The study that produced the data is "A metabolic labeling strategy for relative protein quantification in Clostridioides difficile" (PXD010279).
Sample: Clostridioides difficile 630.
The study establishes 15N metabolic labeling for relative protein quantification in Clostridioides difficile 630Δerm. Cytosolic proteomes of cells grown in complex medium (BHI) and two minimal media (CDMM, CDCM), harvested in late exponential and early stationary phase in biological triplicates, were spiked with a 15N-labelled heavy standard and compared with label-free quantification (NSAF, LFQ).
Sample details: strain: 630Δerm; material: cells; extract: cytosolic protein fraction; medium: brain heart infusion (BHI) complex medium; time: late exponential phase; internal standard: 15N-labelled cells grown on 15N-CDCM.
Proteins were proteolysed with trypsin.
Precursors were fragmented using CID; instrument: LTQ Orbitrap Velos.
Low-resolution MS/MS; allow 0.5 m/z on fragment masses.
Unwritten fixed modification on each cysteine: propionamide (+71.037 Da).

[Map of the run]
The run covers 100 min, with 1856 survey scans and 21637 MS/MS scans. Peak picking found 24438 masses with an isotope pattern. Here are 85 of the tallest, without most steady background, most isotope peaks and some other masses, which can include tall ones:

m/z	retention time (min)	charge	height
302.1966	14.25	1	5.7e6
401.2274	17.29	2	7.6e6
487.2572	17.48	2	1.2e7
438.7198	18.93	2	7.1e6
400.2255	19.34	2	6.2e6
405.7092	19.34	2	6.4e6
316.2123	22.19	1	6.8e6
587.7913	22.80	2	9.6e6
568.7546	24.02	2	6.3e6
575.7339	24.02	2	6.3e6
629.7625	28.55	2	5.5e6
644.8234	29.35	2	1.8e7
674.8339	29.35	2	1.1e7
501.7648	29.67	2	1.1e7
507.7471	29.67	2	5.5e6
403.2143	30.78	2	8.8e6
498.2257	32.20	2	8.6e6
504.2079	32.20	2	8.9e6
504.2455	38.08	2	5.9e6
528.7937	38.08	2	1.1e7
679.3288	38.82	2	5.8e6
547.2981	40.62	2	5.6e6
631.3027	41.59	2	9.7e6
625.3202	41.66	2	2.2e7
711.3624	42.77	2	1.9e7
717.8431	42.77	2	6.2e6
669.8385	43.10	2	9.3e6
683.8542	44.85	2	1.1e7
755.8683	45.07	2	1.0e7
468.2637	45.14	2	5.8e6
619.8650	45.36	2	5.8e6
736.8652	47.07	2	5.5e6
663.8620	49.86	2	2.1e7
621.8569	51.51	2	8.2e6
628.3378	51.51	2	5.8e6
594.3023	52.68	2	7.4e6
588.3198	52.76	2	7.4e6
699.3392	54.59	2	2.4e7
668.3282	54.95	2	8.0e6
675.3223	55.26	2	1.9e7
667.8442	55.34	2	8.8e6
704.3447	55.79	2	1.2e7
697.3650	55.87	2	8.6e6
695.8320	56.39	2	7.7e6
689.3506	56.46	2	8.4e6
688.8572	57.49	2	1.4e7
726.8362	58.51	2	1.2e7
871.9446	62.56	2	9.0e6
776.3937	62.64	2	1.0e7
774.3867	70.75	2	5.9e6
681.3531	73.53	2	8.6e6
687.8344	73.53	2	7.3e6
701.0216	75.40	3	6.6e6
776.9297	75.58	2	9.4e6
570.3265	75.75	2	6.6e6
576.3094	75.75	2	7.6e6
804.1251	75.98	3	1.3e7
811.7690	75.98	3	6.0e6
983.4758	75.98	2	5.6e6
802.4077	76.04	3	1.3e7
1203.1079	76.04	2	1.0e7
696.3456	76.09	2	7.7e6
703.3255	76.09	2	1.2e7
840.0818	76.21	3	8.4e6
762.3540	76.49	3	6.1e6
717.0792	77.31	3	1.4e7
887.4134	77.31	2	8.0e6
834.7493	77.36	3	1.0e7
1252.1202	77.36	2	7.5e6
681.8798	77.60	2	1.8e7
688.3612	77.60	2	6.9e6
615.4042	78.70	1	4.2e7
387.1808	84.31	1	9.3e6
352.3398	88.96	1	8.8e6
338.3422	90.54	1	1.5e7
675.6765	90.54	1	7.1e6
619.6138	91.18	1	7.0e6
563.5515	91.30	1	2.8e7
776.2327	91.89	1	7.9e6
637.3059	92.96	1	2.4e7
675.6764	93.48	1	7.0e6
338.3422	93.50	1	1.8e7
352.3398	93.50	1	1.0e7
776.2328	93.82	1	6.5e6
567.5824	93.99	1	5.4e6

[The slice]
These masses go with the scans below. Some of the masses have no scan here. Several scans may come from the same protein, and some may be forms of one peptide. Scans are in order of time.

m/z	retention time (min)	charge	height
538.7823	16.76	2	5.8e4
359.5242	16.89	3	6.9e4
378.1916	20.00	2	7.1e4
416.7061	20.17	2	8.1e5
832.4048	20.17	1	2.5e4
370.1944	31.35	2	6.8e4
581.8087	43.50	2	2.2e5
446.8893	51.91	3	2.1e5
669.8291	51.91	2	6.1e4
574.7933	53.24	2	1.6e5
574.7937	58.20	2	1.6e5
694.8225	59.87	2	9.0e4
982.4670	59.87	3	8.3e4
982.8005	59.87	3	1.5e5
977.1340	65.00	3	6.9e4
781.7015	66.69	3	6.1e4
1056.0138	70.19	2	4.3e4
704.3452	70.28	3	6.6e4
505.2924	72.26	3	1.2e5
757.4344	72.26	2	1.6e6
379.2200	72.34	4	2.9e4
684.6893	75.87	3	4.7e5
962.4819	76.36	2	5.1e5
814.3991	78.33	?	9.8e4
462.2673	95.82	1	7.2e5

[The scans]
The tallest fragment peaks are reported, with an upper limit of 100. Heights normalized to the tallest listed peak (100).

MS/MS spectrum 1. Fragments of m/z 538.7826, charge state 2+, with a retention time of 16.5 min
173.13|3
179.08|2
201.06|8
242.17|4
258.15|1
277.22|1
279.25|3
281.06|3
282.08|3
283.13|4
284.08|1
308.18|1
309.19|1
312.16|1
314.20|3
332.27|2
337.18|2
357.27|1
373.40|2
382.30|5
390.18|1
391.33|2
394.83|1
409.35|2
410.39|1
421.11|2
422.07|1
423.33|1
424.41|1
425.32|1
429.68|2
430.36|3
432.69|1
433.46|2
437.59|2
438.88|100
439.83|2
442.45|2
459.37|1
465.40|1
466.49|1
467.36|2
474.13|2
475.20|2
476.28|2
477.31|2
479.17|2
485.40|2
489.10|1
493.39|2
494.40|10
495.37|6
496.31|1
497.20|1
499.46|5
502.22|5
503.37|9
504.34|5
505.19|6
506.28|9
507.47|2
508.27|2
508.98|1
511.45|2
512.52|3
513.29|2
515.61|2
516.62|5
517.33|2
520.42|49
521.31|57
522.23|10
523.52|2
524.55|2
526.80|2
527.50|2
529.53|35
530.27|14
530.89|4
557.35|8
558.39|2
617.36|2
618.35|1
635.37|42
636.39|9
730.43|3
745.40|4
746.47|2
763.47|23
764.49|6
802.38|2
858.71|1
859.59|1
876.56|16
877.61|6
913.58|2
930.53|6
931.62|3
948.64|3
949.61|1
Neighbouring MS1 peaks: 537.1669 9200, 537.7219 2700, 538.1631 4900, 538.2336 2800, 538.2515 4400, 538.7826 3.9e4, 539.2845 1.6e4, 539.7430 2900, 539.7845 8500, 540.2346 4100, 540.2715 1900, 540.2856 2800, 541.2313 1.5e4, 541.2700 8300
Interpreted peaks:
332.27,y3
520.42,y5
635.37,y6
763.47,y7
382.30,y7^2
876.56,y8
438.88,y8^2
201.06,b2
314.20,b3
557.35,b5
745.40,b7
802.38,b8
930.53,b9
494.40,y9-18^2
173.13,a2
503.37,y9^2 or y5-17
529.53,precursor-18^2
558.39,b5 isotope
636.39,y6 isotope
764.49,y7 isotope
877.61,y8 isotope
931.62,b9 isotope
Sequences that fit:
1. AELKDSTGQK, 0.99
From: DNA-directed RNA polymerase subunit beta' (rpoC, Q18CF3)

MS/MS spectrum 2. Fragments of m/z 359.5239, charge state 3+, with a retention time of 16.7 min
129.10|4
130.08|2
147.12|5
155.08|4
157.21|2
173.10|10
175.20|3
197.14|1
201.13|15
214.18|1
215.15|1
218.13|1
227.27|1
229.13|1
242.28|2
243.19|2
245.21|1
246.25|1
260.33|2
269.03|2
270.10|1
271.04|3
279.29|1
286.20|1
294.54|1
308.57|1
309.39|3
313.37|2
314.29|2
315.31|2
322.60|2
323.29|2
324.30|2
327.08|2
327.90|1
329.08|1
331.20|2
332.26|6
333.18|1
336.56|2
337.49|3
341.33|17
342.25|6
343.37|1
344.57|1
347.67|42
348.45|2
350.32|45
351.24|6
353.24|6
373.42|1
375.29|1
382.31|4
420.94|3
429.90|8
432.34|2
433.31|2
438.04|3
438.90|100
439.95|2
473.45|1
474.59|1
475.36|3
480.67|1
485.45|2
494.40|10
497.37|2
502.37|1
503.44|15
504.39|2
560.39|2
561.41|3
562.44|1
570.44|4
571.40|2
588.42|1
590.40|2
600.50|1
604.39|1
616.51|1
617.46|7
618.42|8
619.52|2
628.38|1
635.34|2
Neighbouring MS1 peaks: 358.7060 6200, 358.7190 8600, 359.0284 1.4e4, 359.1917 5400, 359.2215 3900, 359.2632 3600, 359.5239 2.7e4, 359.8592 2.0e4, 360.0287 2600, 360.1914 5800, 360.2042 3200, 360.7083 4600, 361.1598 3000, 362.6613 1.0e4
Same neutral mass as scan 1, in a different charge state and at about the same time. Shared peaks include scan 1's b2, y3, y6, y7^2 and y8^2.
Interpreted peaks:
147.12,y1
332.26,y3
635.34,y6
382.31,y7^2
438.90,y8^2
503.44,y9^2
201.13,b2
429.90,y8-18^2
494.40,y9-18^2
173.10,a2
Sequences that fit:
1. AELKDSTGQK, 0.99
From: DNA-directed RNA polymerase subunit beta' (rpoC, Q18CF3)

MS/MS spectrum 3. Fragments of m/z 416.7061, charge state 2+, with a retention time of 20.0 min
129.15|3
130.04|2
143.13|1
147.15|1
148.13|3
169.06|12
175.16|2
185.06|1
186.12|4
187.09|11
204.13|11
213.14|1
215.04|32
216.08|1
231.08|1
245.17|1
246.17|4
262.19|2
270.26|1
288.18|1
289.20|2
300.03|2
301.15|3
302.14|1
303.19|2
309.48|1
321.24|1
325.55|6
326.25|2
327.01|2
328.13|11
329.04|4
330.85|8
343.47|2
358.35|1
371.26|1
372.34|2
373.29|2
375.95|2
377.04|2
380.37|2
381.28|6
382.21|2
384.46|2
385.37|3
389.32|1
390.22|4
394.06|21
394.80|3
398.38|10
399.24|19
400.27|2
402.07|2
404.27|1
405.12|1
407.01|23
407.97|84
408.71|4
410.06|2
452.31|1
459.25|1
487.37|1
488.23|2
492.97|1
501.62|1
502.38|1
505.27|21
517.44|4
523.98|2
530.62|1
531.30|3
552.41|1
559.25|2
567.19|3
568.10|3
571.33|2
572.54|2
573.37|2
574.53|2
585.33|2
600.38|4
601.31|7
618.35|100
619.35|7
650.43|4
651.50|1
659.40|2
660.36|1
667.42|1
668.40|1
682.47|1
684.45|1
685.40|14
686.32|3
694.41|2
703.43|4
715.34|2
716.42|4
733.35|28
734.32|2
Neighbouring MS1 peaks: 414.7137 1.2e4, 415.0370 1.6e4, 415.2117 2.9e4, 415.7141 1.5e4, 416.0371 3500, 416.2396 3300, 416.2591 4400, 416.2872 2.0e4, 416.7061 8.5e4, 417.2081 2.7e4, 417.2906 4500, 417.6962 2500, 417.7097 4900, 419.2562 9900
Interpreted peaks:
148.13,y1
505.27,y4
618.35,y5
733.35,y6
215.04,b2
328.13,b3
571.33,b5
685.40,b6
488.23,y4-17
600.38,y5-18
601.31,y5-17
716.42,y6-17
187.09,a2
407.97,precursor-18^2
619.35,y5 isotope
686.32,b6 isotope
734.32,y6 isotope
Sequences that fit:
1. VDIKDNE, 0.99
From: Aspartate--tRNA ligase (aspS, Q183H4)

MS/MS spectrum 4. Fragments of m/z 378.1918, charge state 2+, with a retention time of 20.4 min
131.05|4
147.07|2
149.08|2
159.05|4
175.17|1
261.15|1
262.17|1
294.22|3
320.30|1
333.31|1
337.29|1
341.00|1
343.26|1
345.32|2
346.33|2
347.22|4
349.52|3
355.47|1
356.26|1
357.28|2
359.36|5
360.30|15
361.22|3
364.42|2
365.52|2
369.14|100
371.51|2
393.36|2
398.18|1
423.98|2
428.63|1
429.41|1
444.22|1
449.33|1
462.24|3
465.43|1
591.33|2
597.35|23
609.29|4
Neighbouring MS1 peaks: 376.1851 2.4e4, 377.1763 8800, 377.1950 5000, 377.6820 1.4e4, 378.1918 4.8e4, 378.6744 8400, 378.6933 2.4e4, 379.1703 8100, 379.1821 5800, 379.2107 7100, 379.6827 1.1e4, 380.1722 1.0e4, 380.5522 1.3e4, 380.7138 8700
Interpreted peaks:
147.07,y1
294.22,y2
393.36,y3
597.35,y5
159.05,b2
462.24,b5
609.29,b6
591.33,b6-18
131.05,a2
369.14,precursor-18^2
Sequences that fit:
1. GTGM[+15.9949]VFK, 0.95
From: DNA-directed RNA polymerase subunit beta' (rpoC, Q18CF3)

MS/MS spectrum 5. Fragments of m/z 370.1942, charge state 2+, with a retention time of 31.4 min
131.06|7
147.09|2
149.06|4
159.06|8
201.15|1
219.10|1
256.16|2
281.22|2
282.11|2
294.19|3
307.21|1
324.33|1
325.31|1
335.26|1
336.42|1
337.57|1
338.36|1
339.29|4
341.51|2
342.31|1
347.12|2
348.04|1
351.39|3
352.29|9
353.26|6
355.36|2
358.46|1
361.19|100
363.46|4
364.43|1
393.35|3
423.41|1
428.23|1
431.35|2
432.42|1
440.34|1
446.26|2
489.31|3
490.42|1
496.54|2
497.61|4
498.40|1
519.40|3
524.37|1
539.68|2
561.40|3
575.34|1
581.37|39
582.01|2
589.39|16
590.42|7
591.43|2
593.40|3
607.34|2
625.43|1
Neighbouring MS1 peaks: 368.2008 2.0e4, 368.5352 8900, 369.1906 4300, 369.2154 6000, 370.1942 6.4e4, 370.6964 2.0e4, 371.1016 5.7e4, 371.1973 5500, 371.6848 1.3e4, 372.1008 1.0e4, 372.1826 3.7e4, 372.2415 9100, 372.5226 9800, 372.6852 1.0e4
Against scan 4, the neutral mass is about 16.00 Da lighter. The peaks in common include that scan's b2, y2 and y3. Shifted by that mass: scan 4's b6 to 593.40, y5 to 581.37.
Interpreted peaks:
294.19,y2
393.35,y3
581.37,y5
159.06,b2
347.12,b4
593.40,b6
131.06,a2
361.19,precursor-18^2
Sequences that fit:
1. GTGMVFK, 0.99
From: DNA-directed RNA polymerase subunit beta' (rpoC, Q18CF3)

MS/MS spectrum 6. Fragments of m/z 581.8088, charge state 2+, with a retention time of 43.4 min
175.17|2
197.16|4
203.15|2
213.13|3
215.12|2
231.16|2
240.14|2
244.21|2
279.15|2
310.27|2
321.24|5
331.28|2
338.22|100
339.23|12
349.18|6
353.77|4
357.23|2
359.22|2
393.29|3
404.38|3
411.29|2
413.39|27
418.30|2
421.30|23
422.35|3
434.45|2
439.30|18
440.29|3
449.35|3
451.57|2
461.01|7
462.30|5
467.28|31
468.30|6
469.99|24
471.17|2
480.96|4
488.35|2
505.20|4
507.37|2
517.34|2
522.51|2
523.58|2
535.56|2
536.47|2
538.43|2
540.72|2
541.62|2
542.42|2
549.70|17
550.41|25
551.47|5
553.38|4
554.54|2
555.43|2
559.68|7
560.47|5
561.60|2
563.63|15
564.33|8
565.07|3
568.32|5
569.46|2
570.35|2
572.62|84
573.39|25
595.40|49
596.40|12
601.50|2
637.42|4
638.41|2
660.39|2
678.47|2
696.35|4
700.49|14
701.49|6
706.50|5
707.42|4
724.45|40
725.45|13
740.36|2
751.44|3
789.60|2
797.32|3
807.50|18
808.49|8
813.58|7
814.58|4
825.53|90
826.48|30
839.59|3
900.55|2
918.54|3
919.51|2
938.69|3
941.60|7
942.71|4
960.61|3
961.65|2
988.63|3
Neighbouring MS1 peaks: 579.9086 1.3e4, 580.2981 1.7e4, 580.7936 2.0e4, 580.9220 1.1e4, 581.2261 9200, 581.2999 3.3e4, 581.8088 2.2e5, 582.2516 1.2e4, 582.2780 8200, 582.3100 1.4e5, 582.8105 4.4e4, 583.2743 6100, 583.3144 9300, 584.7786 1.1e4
Interpreted peaks:
175.17,y1
467.28,y3
595.40,y4
724.45,y5
469.99,y7^2
439.30,b4
568.32,b5
696.35,b6
988.63,b8
449.35,y3-18
706.50,y5-18
421.30,b4-18
550.41,b5-18
197.16,a2
960.61,a8
338.22,y2 or b3
413.39,y6^2 or b7^2
807.50,b7-18 or y6-18
825.53,y6 or b7
572.62,precursor-18^2
440.29,b4 isotope
468.30,y3 isotope
596.40,y4 isotope
725.45,y5 isotope
Sequences that fit:
1. [-17.0265]-QLLTEKEYR, 0.99
From: DNA-directed RNA polymerase subunit beta' (rpoC, Q18CF3)

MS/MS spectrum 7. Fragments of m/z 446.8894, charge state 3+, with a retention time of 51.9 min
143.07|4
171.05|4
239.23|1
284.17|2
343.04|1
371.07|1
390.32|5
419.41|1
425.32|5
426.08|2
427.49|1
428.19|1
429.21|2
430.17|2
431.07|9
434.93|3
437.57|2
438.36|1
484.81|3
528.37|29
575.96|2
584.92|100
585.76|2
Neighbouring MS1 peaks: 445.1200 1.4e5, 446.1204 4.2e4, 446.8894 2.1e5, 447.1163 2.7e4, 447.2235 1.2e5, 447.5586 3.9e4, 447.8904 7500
Interpreted peaks:
484.81,y7^2
528.37,y8^2
584.92,y9^2
390.32,y9^3
171.05,b2
143.07,a2
Sequences that fit:
1. GLISDEERYEK, 0.90
From: DNA-directed RNA polymerase subunit beta' (rpoC, Q18CF3)

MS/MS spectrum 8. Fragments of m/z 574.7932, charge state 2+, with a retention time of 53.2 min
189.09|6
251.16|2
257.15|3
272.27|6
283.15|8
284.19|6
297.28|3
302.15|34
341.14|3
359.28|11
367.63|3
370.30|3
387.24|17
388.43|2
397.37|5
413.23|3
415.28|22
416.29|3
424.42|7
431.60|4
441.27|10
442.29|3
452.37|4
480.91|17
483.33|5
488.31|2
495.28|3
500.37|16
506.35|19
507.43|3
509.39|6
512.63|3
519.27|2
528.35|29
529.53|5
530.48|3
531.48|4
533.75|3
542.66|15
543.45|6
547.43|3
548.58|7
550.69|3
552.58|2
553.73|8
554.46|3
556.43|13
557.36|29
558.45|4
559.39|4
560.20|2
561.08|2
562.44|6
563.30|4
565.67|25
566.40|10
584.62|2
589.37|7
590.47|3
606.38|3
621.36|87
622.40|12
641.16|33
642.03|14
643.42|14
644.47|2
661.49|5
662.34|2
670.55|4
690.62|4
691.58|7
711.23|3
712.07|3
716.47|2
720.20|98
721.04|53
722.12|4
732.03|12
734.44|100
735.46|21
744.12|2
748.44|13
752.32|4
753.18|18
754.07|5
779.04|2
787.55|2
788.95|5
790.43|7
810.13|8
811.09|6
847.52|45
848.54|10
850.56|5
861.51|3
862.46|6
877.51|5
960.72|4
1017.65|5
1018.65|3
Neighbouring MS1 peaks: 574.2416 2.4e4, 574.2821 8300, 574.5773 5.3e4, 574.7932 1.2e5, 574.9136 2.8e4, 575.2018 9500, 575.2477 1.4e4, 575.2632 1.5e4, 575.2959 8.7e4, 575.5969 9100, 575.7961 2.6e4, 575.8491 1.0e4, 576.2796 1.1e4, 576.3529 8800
Interpreted peaks:
272.27,y2
359.28,y3
506.35,y4
621.36,y5
734.44,y6
847.52,y7
480.91,y8^2
1017.65,y9
189.09,b2
302.15,b3
415.28,b4
528.35,b5
643.42,b6
790.43,b7
877.51,b8
488.31,y4-18
716.47,y6-18
397.37,b4-18
387.24,a4
500.37,a5 or y9-18^2
565.67,precursor-18^2
416.29,b4 isotope
507.43,y4 isotope
529.53,b5 isotope
622.40,y5 isotope
644.47,b6 isotope
735.46,y6 isotope
848.54,y7 isotope
1018.65,y9 isotope
Sequences that fit:
1. MGLLLDM[+15.9949]SPR, 0.99
From: DNA-directed RNA polymerase subunit beta' (rpoC, Q18CF3)

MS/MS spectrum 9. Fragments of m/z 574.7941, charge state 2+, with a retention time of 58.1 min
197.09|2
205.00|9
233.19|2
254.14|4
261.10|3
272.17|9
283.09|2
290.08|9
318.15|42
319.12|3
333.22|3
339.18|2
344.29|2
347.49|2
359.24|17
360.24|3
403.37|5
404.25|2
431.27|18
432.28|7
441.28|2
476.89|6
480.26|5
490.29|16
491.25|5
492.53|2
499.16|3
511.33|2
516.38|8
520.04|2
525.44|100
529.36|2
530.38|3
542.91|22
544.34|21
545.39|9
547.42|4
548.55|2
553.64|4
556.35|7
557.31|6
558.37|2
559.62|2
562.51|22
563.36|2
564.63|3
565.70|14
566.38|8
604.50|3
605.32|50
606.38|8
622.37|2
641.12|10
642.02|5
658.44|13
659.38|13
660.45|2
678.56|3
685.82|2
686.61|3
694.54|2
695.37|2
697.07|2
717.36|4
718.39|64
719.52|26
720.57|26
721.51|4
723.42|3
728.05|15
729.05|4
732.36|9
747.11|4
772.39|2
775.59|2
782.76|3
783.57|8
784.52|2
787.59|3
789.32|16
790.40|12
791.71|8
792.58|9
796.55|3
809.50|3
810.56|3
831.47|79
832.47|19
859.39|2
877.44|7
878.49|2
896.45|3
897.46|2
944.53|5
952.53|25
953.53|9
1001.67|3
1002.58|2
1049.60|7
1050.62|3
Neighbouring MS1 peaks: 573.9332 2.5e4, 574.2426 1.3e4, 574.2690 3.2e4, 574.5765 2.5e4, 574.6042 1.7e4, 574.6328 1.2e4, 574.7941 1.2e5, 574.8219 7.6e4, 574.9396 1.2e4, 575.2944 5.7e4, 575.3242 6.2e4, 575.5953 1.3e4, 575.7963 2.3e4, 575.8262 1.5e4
The same precursor as scan 8, but 5 min later. A modification may sit on another residue here, which would move the fragments between the two sites. Shared peaks include scan 8's b8, y2 and y3.
Interpreted peaks:
272.17,y2
359.24,y3
490.29,y4
605.32,y5
718.39,y6
831.47,y7
944.53,y8
1001.67,y9
205.00,b2
318.15,b3
431.27,b4
544.34,b5
659.38,b6
877.44,b8
254.14,y2-18
772.39,b7-18
859.39,b8-18
290.08,a3
516.38,a5
565.70,precursor-18^2
360.24,y3 isotope
432.28,b4 isotope
491.25,y4 isotope
545.39,b5 isotope
606.38,y5 isotope
660.45,b6 isotope
719.52,y6 isotope
832.47,y7 isotope
878.49,b8 isotope
Sequences that fit:
1. M[+15.9949]GLLLDMSPR, 0.99
From: DNA-directed RNA polymerase subunit beta' (rpoC, Q18CF3)

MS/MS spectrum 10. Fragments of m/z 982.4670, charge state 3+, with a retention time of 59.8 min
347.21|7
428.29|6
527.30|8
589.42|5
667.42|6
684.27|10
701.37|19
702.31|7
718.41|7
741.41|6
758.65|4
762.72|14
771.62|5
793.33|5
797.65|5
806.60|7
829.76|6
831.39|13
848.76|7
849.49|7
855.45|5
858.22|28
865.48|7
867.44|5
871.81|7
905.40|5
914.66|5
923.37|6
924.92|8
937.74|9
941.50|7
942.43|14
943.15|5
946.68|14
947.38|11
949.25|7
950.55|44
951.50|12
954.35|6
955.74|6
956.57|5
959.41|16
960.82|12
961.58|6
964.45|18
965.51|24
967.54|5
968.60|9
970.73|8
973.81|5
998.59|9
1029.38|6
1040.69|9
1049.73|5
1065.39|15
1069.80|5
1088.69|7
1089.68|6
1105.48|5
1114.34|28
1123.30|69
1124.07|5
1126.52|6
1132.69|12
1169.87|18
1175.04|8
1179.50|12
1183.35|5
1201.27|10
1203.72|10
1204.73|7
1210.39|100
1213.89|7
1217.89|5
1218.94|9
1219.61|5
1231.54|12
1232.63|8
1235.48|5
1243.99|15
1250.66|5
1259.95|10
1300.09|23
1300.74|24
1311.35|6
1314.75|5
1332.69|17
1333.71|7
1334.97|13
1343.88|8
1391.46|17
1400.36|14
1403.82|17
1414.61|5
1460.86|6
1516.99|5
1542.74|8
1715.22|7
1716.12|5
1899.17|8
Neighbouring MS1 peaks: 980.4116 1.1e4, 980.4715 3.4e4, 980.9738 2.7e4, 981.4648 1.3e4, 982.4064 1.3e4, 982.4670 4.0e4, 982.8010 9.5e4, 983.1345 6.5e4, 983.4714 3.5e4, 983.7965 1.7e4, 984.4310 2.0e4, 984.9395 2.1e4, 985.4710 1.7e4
Interpreted peaks:
347.21,y3
589.42,y5
718.41,y6
831.39,y7
959.41,y8
1088.69,y9
1203.72,y10
1332.69,y11
1403.82,y12
1516.99,y13
858.22,y15^2
950.55,y17^2
1123.30,y20^2
1210.39,y21^2
1259.95,y22^2
428.29,b4
527.30,b5
701.37,b6
1231.54,b11
1542.74,b14
1179.50,b21^2
1243.99,b22^2
1300.09,b23^2
1400.36,b25^2
1314.75,y11-18
1201.27,y21-18^2
684.27,b6-17
1029.38,b9-17
1391.46,b25-18^2
1114.34,y20-18^2 or b20^2
1343.88,b24^2 or y24-17^2
702.31,b6 isotope
1089.68,y9 isotope
1204.73,y10 isotope
1232.63,b11 isotope
1333.71,y11 isotope
Sequences that fit:
1. NQNAVCPM[+15.9949]TNAPTLAEDEQLEELSIK, 0.99
From: Aspartate--tRNA ligase (aspS, Q183H4)

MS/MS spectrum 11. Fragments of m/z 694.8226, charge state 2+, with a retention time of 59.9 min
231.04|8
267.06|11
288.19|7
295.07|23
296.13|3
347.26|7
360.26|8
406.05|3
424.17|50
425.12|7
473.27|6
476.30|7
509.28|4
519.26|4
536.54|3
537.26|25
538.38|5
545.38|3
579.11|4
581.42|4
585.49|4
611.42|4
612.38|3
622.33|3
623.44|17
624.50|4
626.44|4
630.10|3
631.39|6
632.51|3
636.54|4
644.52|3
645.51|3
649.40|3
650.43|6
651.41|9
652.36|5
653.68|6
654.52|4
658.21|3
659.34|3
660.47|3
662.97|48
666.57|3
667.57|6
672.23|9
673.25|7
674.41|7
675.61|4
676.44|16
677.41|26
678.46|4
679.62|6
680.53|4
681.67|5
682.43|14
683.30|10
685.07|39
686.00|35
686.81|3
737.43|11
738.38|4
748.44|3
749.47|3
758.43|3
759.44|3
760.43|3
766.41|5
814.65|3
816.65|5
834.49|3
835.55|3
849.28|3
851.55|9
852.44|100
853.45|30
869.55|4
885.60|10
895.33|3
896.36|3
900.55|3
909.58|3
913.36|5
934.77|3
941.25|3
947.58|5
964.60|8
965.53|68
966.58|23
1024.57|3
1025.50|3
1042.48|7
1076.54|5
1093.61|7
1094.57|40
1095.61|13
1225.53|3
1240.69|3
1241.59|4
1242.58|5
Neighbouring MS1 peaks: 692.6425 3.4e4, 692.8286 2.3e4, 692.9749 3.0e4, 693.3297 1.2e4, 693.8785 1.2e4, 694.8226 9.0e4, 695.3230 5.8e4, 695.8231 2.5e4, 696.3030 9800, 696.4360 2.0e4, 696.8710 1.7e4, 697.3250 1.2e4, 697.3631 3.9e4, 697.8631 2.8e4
Interpreted peaks:
347.26,y3
476.30,y4
623.44,y5
737.43,y6
852.44,y7
965.53,y8
1094.57,y9
1241.59,y10
295.07,b2
424.17,b3
537.26,b4
766.41,b6
913.36,b7
1042.48,b8
1242.58,b10
360.26,y6-18^2
834.49,y7-18
947.58,y8-18
1076.54,y9-18
519.26,b4-18
895.33,b7-18
896.36,b7-17
1225.53,b10-17
267.06,a2
509.28,a4
425.12,b3 isotope
538.38,b4 isotope
624.50,y5 isotope
853.45,y7 isotope
966.58,y8 isotope
1095.61,y9 isotope
Sequences that fit:
1. M[+15.9949]FELN[+0.9840]NFESIK, 0.60
2. M[+15.9949]FELNN[+0.9840]FESIK, 0.40
Too few site-determining ions to place the modification firmly.
From: DNA-directed RNA polymerase subunit beta' (rpoC, Q18CF3)

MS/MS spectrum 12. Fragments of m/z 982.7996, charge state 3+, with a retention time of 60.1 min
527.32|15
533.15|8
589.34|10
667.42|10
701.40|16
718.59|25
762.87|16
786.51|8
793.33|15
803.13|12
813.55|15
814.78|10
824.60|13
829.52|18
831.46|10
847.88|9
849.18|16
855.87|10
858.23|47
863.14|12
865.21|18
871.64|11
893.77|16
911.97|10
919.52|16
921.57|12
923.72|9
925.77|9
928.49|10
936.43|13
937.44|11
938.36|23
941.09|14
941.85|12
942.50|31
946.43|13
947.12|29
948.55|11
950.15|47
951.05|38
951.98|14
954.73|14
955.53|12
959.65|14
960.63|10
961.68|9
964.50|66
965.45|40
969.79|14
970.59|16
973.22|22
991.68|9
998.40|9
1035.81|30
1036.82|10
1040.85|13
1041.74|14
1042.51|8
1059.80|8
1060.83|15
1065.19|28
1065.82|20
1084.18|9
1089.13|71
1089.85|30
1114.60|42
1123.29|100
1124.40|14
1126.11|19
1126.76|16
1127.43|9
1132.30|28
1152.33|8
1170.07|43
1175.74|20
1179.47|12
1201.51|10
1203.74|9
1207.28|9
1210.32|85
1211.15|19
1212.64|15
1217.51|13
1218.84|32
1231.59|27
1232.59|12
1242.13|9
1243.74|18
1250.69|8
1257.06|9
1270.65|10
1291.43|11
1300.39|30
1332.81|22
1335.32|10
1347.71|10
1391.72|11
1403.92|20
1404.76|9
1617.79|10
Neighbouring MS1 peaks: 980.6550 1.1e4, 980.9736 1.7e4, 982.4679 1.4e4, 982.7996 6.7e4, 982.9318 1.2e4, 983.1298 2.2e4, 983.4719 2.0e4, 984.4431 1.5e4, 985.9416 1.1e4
Interpreted peaks:
589.34,y5
718.59,y6
831.46,y7
959.65,y8
1203.74,y10
1332.81,y11
1403.92,y12
858.23,y15^2
893.77,y16^2
1123.29,y20^2
1210.32,y21^2
527.32,b5
701.40,b6
1231.59,b11
1114.60,b20^2
1179.47,b21^2
1243.74,b22^2
1300.39,b23^2
928.49,b8-17
1170.07,b21-18^2
960.63,y8 isotope
1232.59,b11 isotope
1404.76,y12 isotope
Sequences that fit:
1. NQNAVCPM[+15.9949]TNAPTLAEDEQLEELSIK via the M+1 peak, 0.95
From: Aspartate--tRNA ligase (aspS, Q183H4)

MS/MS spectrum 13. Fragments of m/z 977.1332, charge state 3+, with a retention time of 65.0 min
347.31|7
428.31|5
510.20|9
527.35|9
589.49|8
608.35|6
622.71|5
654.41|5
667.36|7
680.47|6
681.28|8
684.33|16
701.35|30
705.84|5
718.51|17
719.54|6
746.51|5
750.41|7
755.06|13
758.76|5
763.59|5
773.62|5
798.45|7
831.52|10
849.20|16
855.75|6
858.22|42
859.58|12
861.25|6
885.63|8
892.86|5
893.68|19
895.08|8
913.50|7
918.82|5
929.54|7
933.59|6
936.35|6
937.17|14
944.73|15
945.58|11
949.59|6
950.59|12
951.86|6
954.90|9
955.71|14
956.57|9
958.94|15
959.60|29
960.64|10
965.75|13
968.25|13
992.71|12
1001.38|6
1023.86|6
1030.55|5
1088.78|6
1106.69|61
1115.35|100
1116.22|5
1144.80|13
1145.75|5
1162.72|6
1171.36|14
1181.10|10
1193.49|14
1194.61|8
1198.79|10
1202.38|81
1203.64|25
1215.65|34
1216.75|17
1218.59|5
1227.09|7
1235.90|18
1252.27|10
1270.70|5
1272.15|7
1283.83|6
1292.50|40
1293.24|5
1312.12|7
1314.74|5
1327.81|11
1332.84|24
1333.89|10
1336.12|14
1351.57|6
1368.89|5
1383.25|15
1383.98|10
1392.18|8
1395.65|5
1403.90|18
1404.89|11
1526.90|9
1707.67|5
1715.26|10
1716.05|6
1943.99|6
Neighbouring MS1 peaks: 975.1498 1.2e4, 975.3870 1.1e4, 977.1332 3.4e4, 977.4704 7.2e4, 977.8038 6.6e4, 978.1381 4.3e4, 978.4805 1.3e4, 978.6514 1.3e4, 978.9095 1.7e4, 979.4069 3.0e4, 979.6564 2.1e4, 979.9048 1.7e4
Compared with scan 10, this peptide measures about 16.00 Da lighter. The peaks in common include scan 10's y7, y8, y9, y10, y11, y12, y15^2 and y17^2. Moved by the same mass, divided by the ion's charge: that scan's b11 to 1215.65, b14 to 1526.90, b21^2 to 1171.36, b22^2 to 1235.90, b23^2 to 1292.50.
Interpreted peaks:
347.31,y3
589.49,y5
718.51,y6
831.52,y7
959.60,y8
1088.78,y9
1203.64,y10
1332.84,y11
1403.90,y12
858.22,y15^2
893.68,y16^2
950.59,y17^2
1001.38,y18^2
1115.35,y20^2
1202.38,y21^2
428.31,b4
527.35,b5
701.35,b6
798.45,b7
929.54,b8
1030.55,b9
1144.80,b10
1215.65,b11
1526.90,b14
1106.69,b20^2
1171.36,b21^2
1235.90,b22^2
1292.50,b23^2
1392.18,b25^2
1314.74,y11-18
849.20,y15-18^2
510.20,b5-17
684.33,b6-17
1395.65,b13-18
755.06,b14-18^2
1383.25,b25-18^2
719.54,y6 isotope
960.64,y8 isotope
1145.75,b10 isotope
1216.75,b11 isotope
1333.89,y11 isotope
1404.89,y12 isotope
Sequences that fit:
1. NQNAVCPMTNAPTLAEDEQLEELSIK, 0.99
From: Aspartate--tRNA ligase (aspS, Q183H4)

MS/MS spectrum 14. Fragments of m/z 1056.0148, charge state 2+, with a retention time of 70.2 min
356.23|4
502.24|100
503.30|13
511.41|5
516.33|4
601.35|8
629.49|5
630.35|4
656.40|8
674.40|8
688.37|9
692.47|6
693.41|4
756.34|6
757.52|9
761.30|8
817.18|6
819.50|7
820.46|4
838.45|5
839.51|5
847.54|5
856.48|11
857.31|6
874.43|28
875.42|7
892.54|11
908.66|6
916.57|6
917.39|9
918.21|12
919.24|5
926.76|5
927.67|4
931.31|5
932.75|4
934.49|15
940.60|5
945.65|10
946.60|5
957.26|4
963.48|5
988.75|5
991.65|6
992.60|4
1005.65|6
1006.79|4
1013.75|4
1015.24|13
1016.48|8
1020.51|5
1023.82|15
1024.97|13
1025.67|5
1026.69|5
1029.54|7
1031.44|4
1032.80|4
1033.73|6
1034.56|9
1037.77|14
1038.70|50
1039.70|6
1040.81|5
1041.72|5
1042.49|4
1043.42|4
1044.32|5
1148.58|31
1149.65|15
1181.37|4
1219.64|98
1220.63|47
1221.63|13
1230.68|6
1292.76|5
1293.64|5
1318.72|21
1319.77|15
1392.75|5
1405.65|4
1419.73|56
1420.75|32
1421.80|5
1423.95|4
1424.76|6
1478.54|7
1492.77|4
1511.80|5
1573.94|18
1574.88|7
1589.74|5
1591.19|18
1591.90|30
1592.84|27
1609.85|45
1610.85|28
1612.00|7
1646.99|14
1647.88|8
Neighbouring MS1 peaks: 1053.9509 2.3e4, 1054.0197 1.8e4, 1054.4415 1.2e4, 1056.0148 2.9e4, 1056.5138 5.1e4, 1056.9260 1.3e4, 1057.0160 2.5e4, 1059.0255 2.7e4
Interpreted peaks:
502.24,y4
601.35,y5
688.37,y6
819.50,y7
934.49,y8
1148.58,y10
1219.64,y11
1318.72,y12
1419.73,y13
1589.74,y15
1646.99,y16
692.47,b7
892.54,b9
963.48,b10
1292.76,b13
1609.85,b16
916.57,y8-18
917.39,y8-17
1031.44,y9-18
674.40,b7-18
874.43,b9-18
945.65,b10-18
1405.65,b14-18
1492.77,b15-18
1591.90,b16-18
503.30,y4 isotope
820.46,y7 isotope
875.42,b9-18 isotope
946.60,b10-18 isotope
1149.65,y10 isotope
1220.63,y11 isotope
1293.64,b13 isotope
1319.77,y12 isotope
1420.75,y13 isotope
1592.84,b16-18 isotope
1610.85,b16 isotope
1647.88,y16 isotope
Sequences that fit:
1. YSTLGGITVAVDDMSVPEEK, 0.99
From: DNA-directed RNA polymerase subunit beta' (rpoC, Q18CF3)

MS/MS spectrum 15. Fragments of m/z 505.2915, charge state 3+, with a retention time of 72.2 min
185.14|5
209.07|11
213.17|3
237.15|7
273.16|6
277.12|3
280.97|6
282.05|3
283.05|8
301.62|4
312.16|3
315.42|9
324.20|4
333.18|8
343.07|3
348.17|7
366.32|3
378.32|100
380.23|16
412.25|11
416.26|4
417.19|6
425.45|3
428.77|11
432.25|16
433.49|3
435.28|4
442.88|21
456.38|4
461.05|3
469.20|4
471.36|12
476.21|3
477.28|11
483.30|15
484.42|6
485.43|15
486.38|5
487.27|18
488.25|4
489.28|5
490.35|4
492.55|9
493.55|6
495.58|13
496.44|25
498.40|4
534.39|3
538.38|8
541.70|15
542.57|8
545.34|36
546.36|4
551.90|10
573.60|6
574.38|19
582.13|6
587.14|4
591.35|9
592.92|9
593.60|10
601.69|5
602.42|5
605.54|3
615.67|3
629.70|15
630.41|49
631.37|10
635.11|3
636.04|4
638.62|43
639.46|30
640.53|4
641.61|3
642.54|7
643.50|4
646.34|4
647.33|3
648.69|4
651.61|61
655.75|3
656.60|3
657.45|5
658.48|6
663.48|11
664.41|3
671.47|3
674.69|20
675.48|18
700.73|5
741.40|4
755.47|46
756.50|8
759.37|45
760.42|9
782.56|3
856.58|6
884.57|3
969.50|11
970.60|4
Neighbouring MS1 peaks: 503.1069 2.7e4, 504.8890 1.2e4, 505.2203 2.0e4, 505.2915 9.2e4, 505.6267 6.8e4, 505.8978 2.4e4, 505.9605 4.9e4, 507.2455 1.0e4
Interpreted peaks:
333.18,y3
432.25,y4
545.34,y5
658.48,y6
755.47,y7
378.32,y7^2
884.57,y8
442.88,y8^2
551.90,y10^2
412.25,b4
483.30,b5
630.41,b6
759.37,b7
380.23,b7^2
428.77,b8^2
969.50,b9
485.43,b9^2
541.70,b10^2
591.35,b11^2
663.48,y12-18^2
484.42,b5 isotope
546.36,y5 isotope
631.37,b6 isotope
756.50,y7 isotope
760.42,b7 isotope
970.60,b9 isotope
Sequences that fit:
1. LGIQAFEPILVEGK, 0.99
From: DNA-directed RNA polymerase subunit beta' (rpoC, Q18CF3)

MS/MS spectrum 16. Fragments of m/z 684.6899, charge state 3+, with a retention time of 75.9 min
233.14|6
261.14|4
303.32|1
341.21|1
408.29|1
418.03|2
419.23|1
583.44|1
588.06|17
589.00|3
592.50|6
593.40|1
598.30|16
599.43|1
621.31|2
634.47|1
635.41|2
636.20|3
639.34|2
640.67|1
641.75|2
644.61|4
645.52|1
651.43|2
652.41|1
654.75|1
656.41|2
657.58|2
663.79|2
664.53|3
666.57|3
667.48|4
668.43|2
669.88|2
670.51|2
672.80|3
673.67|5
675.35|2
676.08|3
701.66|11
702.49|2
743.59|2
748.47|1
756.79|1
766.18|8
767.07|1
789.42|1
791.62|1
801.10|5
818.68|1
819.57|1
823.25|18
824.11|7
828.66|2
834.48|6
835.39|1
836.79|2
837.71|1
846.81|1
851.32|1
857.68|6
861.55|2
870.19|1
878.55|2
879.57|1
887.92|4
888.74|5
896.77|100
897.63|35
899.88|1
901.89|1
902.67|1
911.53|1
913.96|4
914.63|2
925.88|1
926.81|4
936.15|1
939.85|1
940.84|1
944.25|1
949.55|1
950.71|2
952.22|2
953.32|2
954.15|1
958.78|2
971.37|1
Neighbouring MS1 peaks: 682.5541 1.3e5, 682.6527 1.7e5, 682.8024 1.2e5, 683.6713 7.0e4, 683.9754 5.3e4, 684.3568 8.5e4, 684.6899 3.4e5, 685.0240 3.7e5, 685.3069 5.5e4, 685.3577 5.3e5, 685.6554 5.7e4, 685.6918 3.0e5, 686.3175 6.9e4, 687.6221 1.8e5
Interpreted peaks:
664.53,y5
834.48,y7
588.06,y10^2
644.61,y11^2
701.66,y12^2
766.18,y13^2
823.25,y14^2
896.77,y15^2
598.30,y15^3
261.14,b2
878.55,b7
666.57,b11^2
233.14,a2
835.39,y7 isotope
879.57,b7 isotope
Sequences that fit:
1. FIFNENIPQDLGFVDRK, 0.99
From: DNA-directed RNA polymerase subunit beta' (rpoC, Q18CF3)

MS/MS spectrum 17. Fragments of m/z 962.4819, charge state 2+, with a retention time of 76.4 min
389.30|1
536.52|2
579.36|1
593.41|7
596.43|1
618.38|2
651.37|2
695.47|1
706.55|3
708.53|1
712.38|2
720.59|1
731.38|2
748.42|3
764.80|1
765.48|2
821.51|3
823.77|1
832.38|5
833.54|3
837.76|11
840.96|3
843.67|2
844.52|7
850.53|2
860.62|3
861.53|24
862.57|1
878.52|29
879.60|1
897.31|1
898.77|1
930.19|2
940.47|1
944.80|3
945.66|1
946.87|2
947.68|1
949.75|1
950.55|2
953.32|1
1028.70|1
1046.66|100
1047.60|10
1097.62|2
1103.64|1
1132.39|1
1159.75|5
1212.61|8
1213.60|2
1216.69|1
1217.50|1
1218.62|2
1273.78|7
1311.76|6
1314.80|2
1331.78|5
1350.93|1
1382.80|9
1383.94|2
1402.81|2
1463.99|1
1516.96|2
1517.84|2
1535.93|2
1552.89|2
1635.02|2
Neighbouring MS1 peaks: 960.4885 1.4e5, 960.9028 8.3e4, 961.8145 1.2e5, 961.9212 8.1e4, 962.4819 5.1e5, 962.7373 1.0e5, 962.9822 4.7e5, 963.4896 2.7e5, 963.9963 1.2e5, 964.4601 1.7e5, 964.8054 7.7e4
Compared with scan 16, the neutral mass is about 128.10 Da lighter. Shared peaks include scan 16's b7. Shifted by that mass, divided by the ion's charge: that scan's y7 to 706.55 (y6 here), y15^2 to 832.38 (y14^2 here).
Interpreted peaks:
593.41,y5
706.55,y6
821.51,y7
1046.66,y9
1159.75,y10
1273.78,y11
832.38,y14^2
651.37,b5
765.48,b6
878.52,b7
1331.78,b11
748.42,b6-17
860.62,b7-18
861.53,b7-17
862.57,b7-17 isotope
879.60,b7 isotope
1047.60,y9 isotope
Sequences that fit:
1. FIFNENIPQDLGFVDR, 0.99
From: DNA-directed RNA polymerase subunit beta' (rpoC, Q18CF3)

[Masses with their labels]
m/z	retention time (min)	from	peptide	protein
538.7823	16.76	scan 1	AELKDSTGQK	rpoC
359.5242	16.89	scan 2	AELKDSTGQK	rpoC
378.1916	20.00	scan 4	GTGM[+15.9949]VFK	rpoC
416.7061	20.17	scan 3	VDIKDNE	aspS
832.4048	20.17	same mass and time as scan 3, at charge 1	VDIKDNE	aspS
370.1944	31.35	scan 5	GTGMVFK	rpoC
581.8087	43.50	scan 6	[-17.0265]-QLLTEKEYR	rpoC
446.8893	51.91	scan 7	GLISDEERYEK	rpoC
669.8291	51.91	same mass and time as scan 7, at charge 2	GLISDEERYEK	rpoC
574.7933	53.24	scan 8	MGLLLDM[+15.9949]SPR	rpoC
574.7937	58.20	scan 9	M[+15.9949]GLLLDMSPR	rpoC
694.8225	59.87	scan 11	M[+15.9949]FELN[+0.9840]NFESIK (site uncertain)	rpoC
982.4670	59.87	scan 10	NQNAVCPM[+15.9949]TNAPTLAEDEQLEELSIK	aspS
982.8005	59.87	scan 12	NQNAVCPM[+15.9949]TNAPTLAEDEQLEELSIK via the M+1 peak	aspS
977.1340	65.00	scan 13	NQNAVCPMTNAPTLAEDEQLEELSIK	aspS
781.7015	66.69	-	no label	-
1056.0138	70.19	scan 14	YSTLGGITVAVDDMSVPEEK	rpoC
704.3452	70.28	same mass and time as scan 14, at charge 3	YSTLGGITVAVDDMSVPEEK	rpoC
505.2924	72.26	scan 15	LGIQAFEPILVEGK	rpoC
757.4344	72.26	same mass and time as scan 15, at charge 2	LGIQAFEPILVEGK	rpoC
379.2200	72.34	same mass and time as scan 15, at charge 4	LGIQAFEPILVEGK	rpoC
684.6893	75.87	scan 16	FIFNENIPQDLGFVDRK	rpoC
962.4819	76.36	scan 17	FIFNENIPQDLGFVDR	rpoC
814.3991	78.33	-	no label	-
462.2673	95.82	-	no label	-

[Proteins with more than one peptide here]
- Scans 1, 2, 4, 5, 6, 7, 8, 9, 11, 14, 15, 16 and 17: 10 peptides of DNA-directed RNA polymerase subunit beta' (rpoC, Q18CF3). These scans cover residues 1-11, 114-123, 148-156, 193-202, 421-434, 512-518, 559-575, 622-641 and 662-672 of its 1161 residues.
- Scans 3, 10, 12 and 13: 2 peptides of Aspartate--tRNA ligase (aspS, Q183H4). These scans cover residues 563-595 of its 595 residues.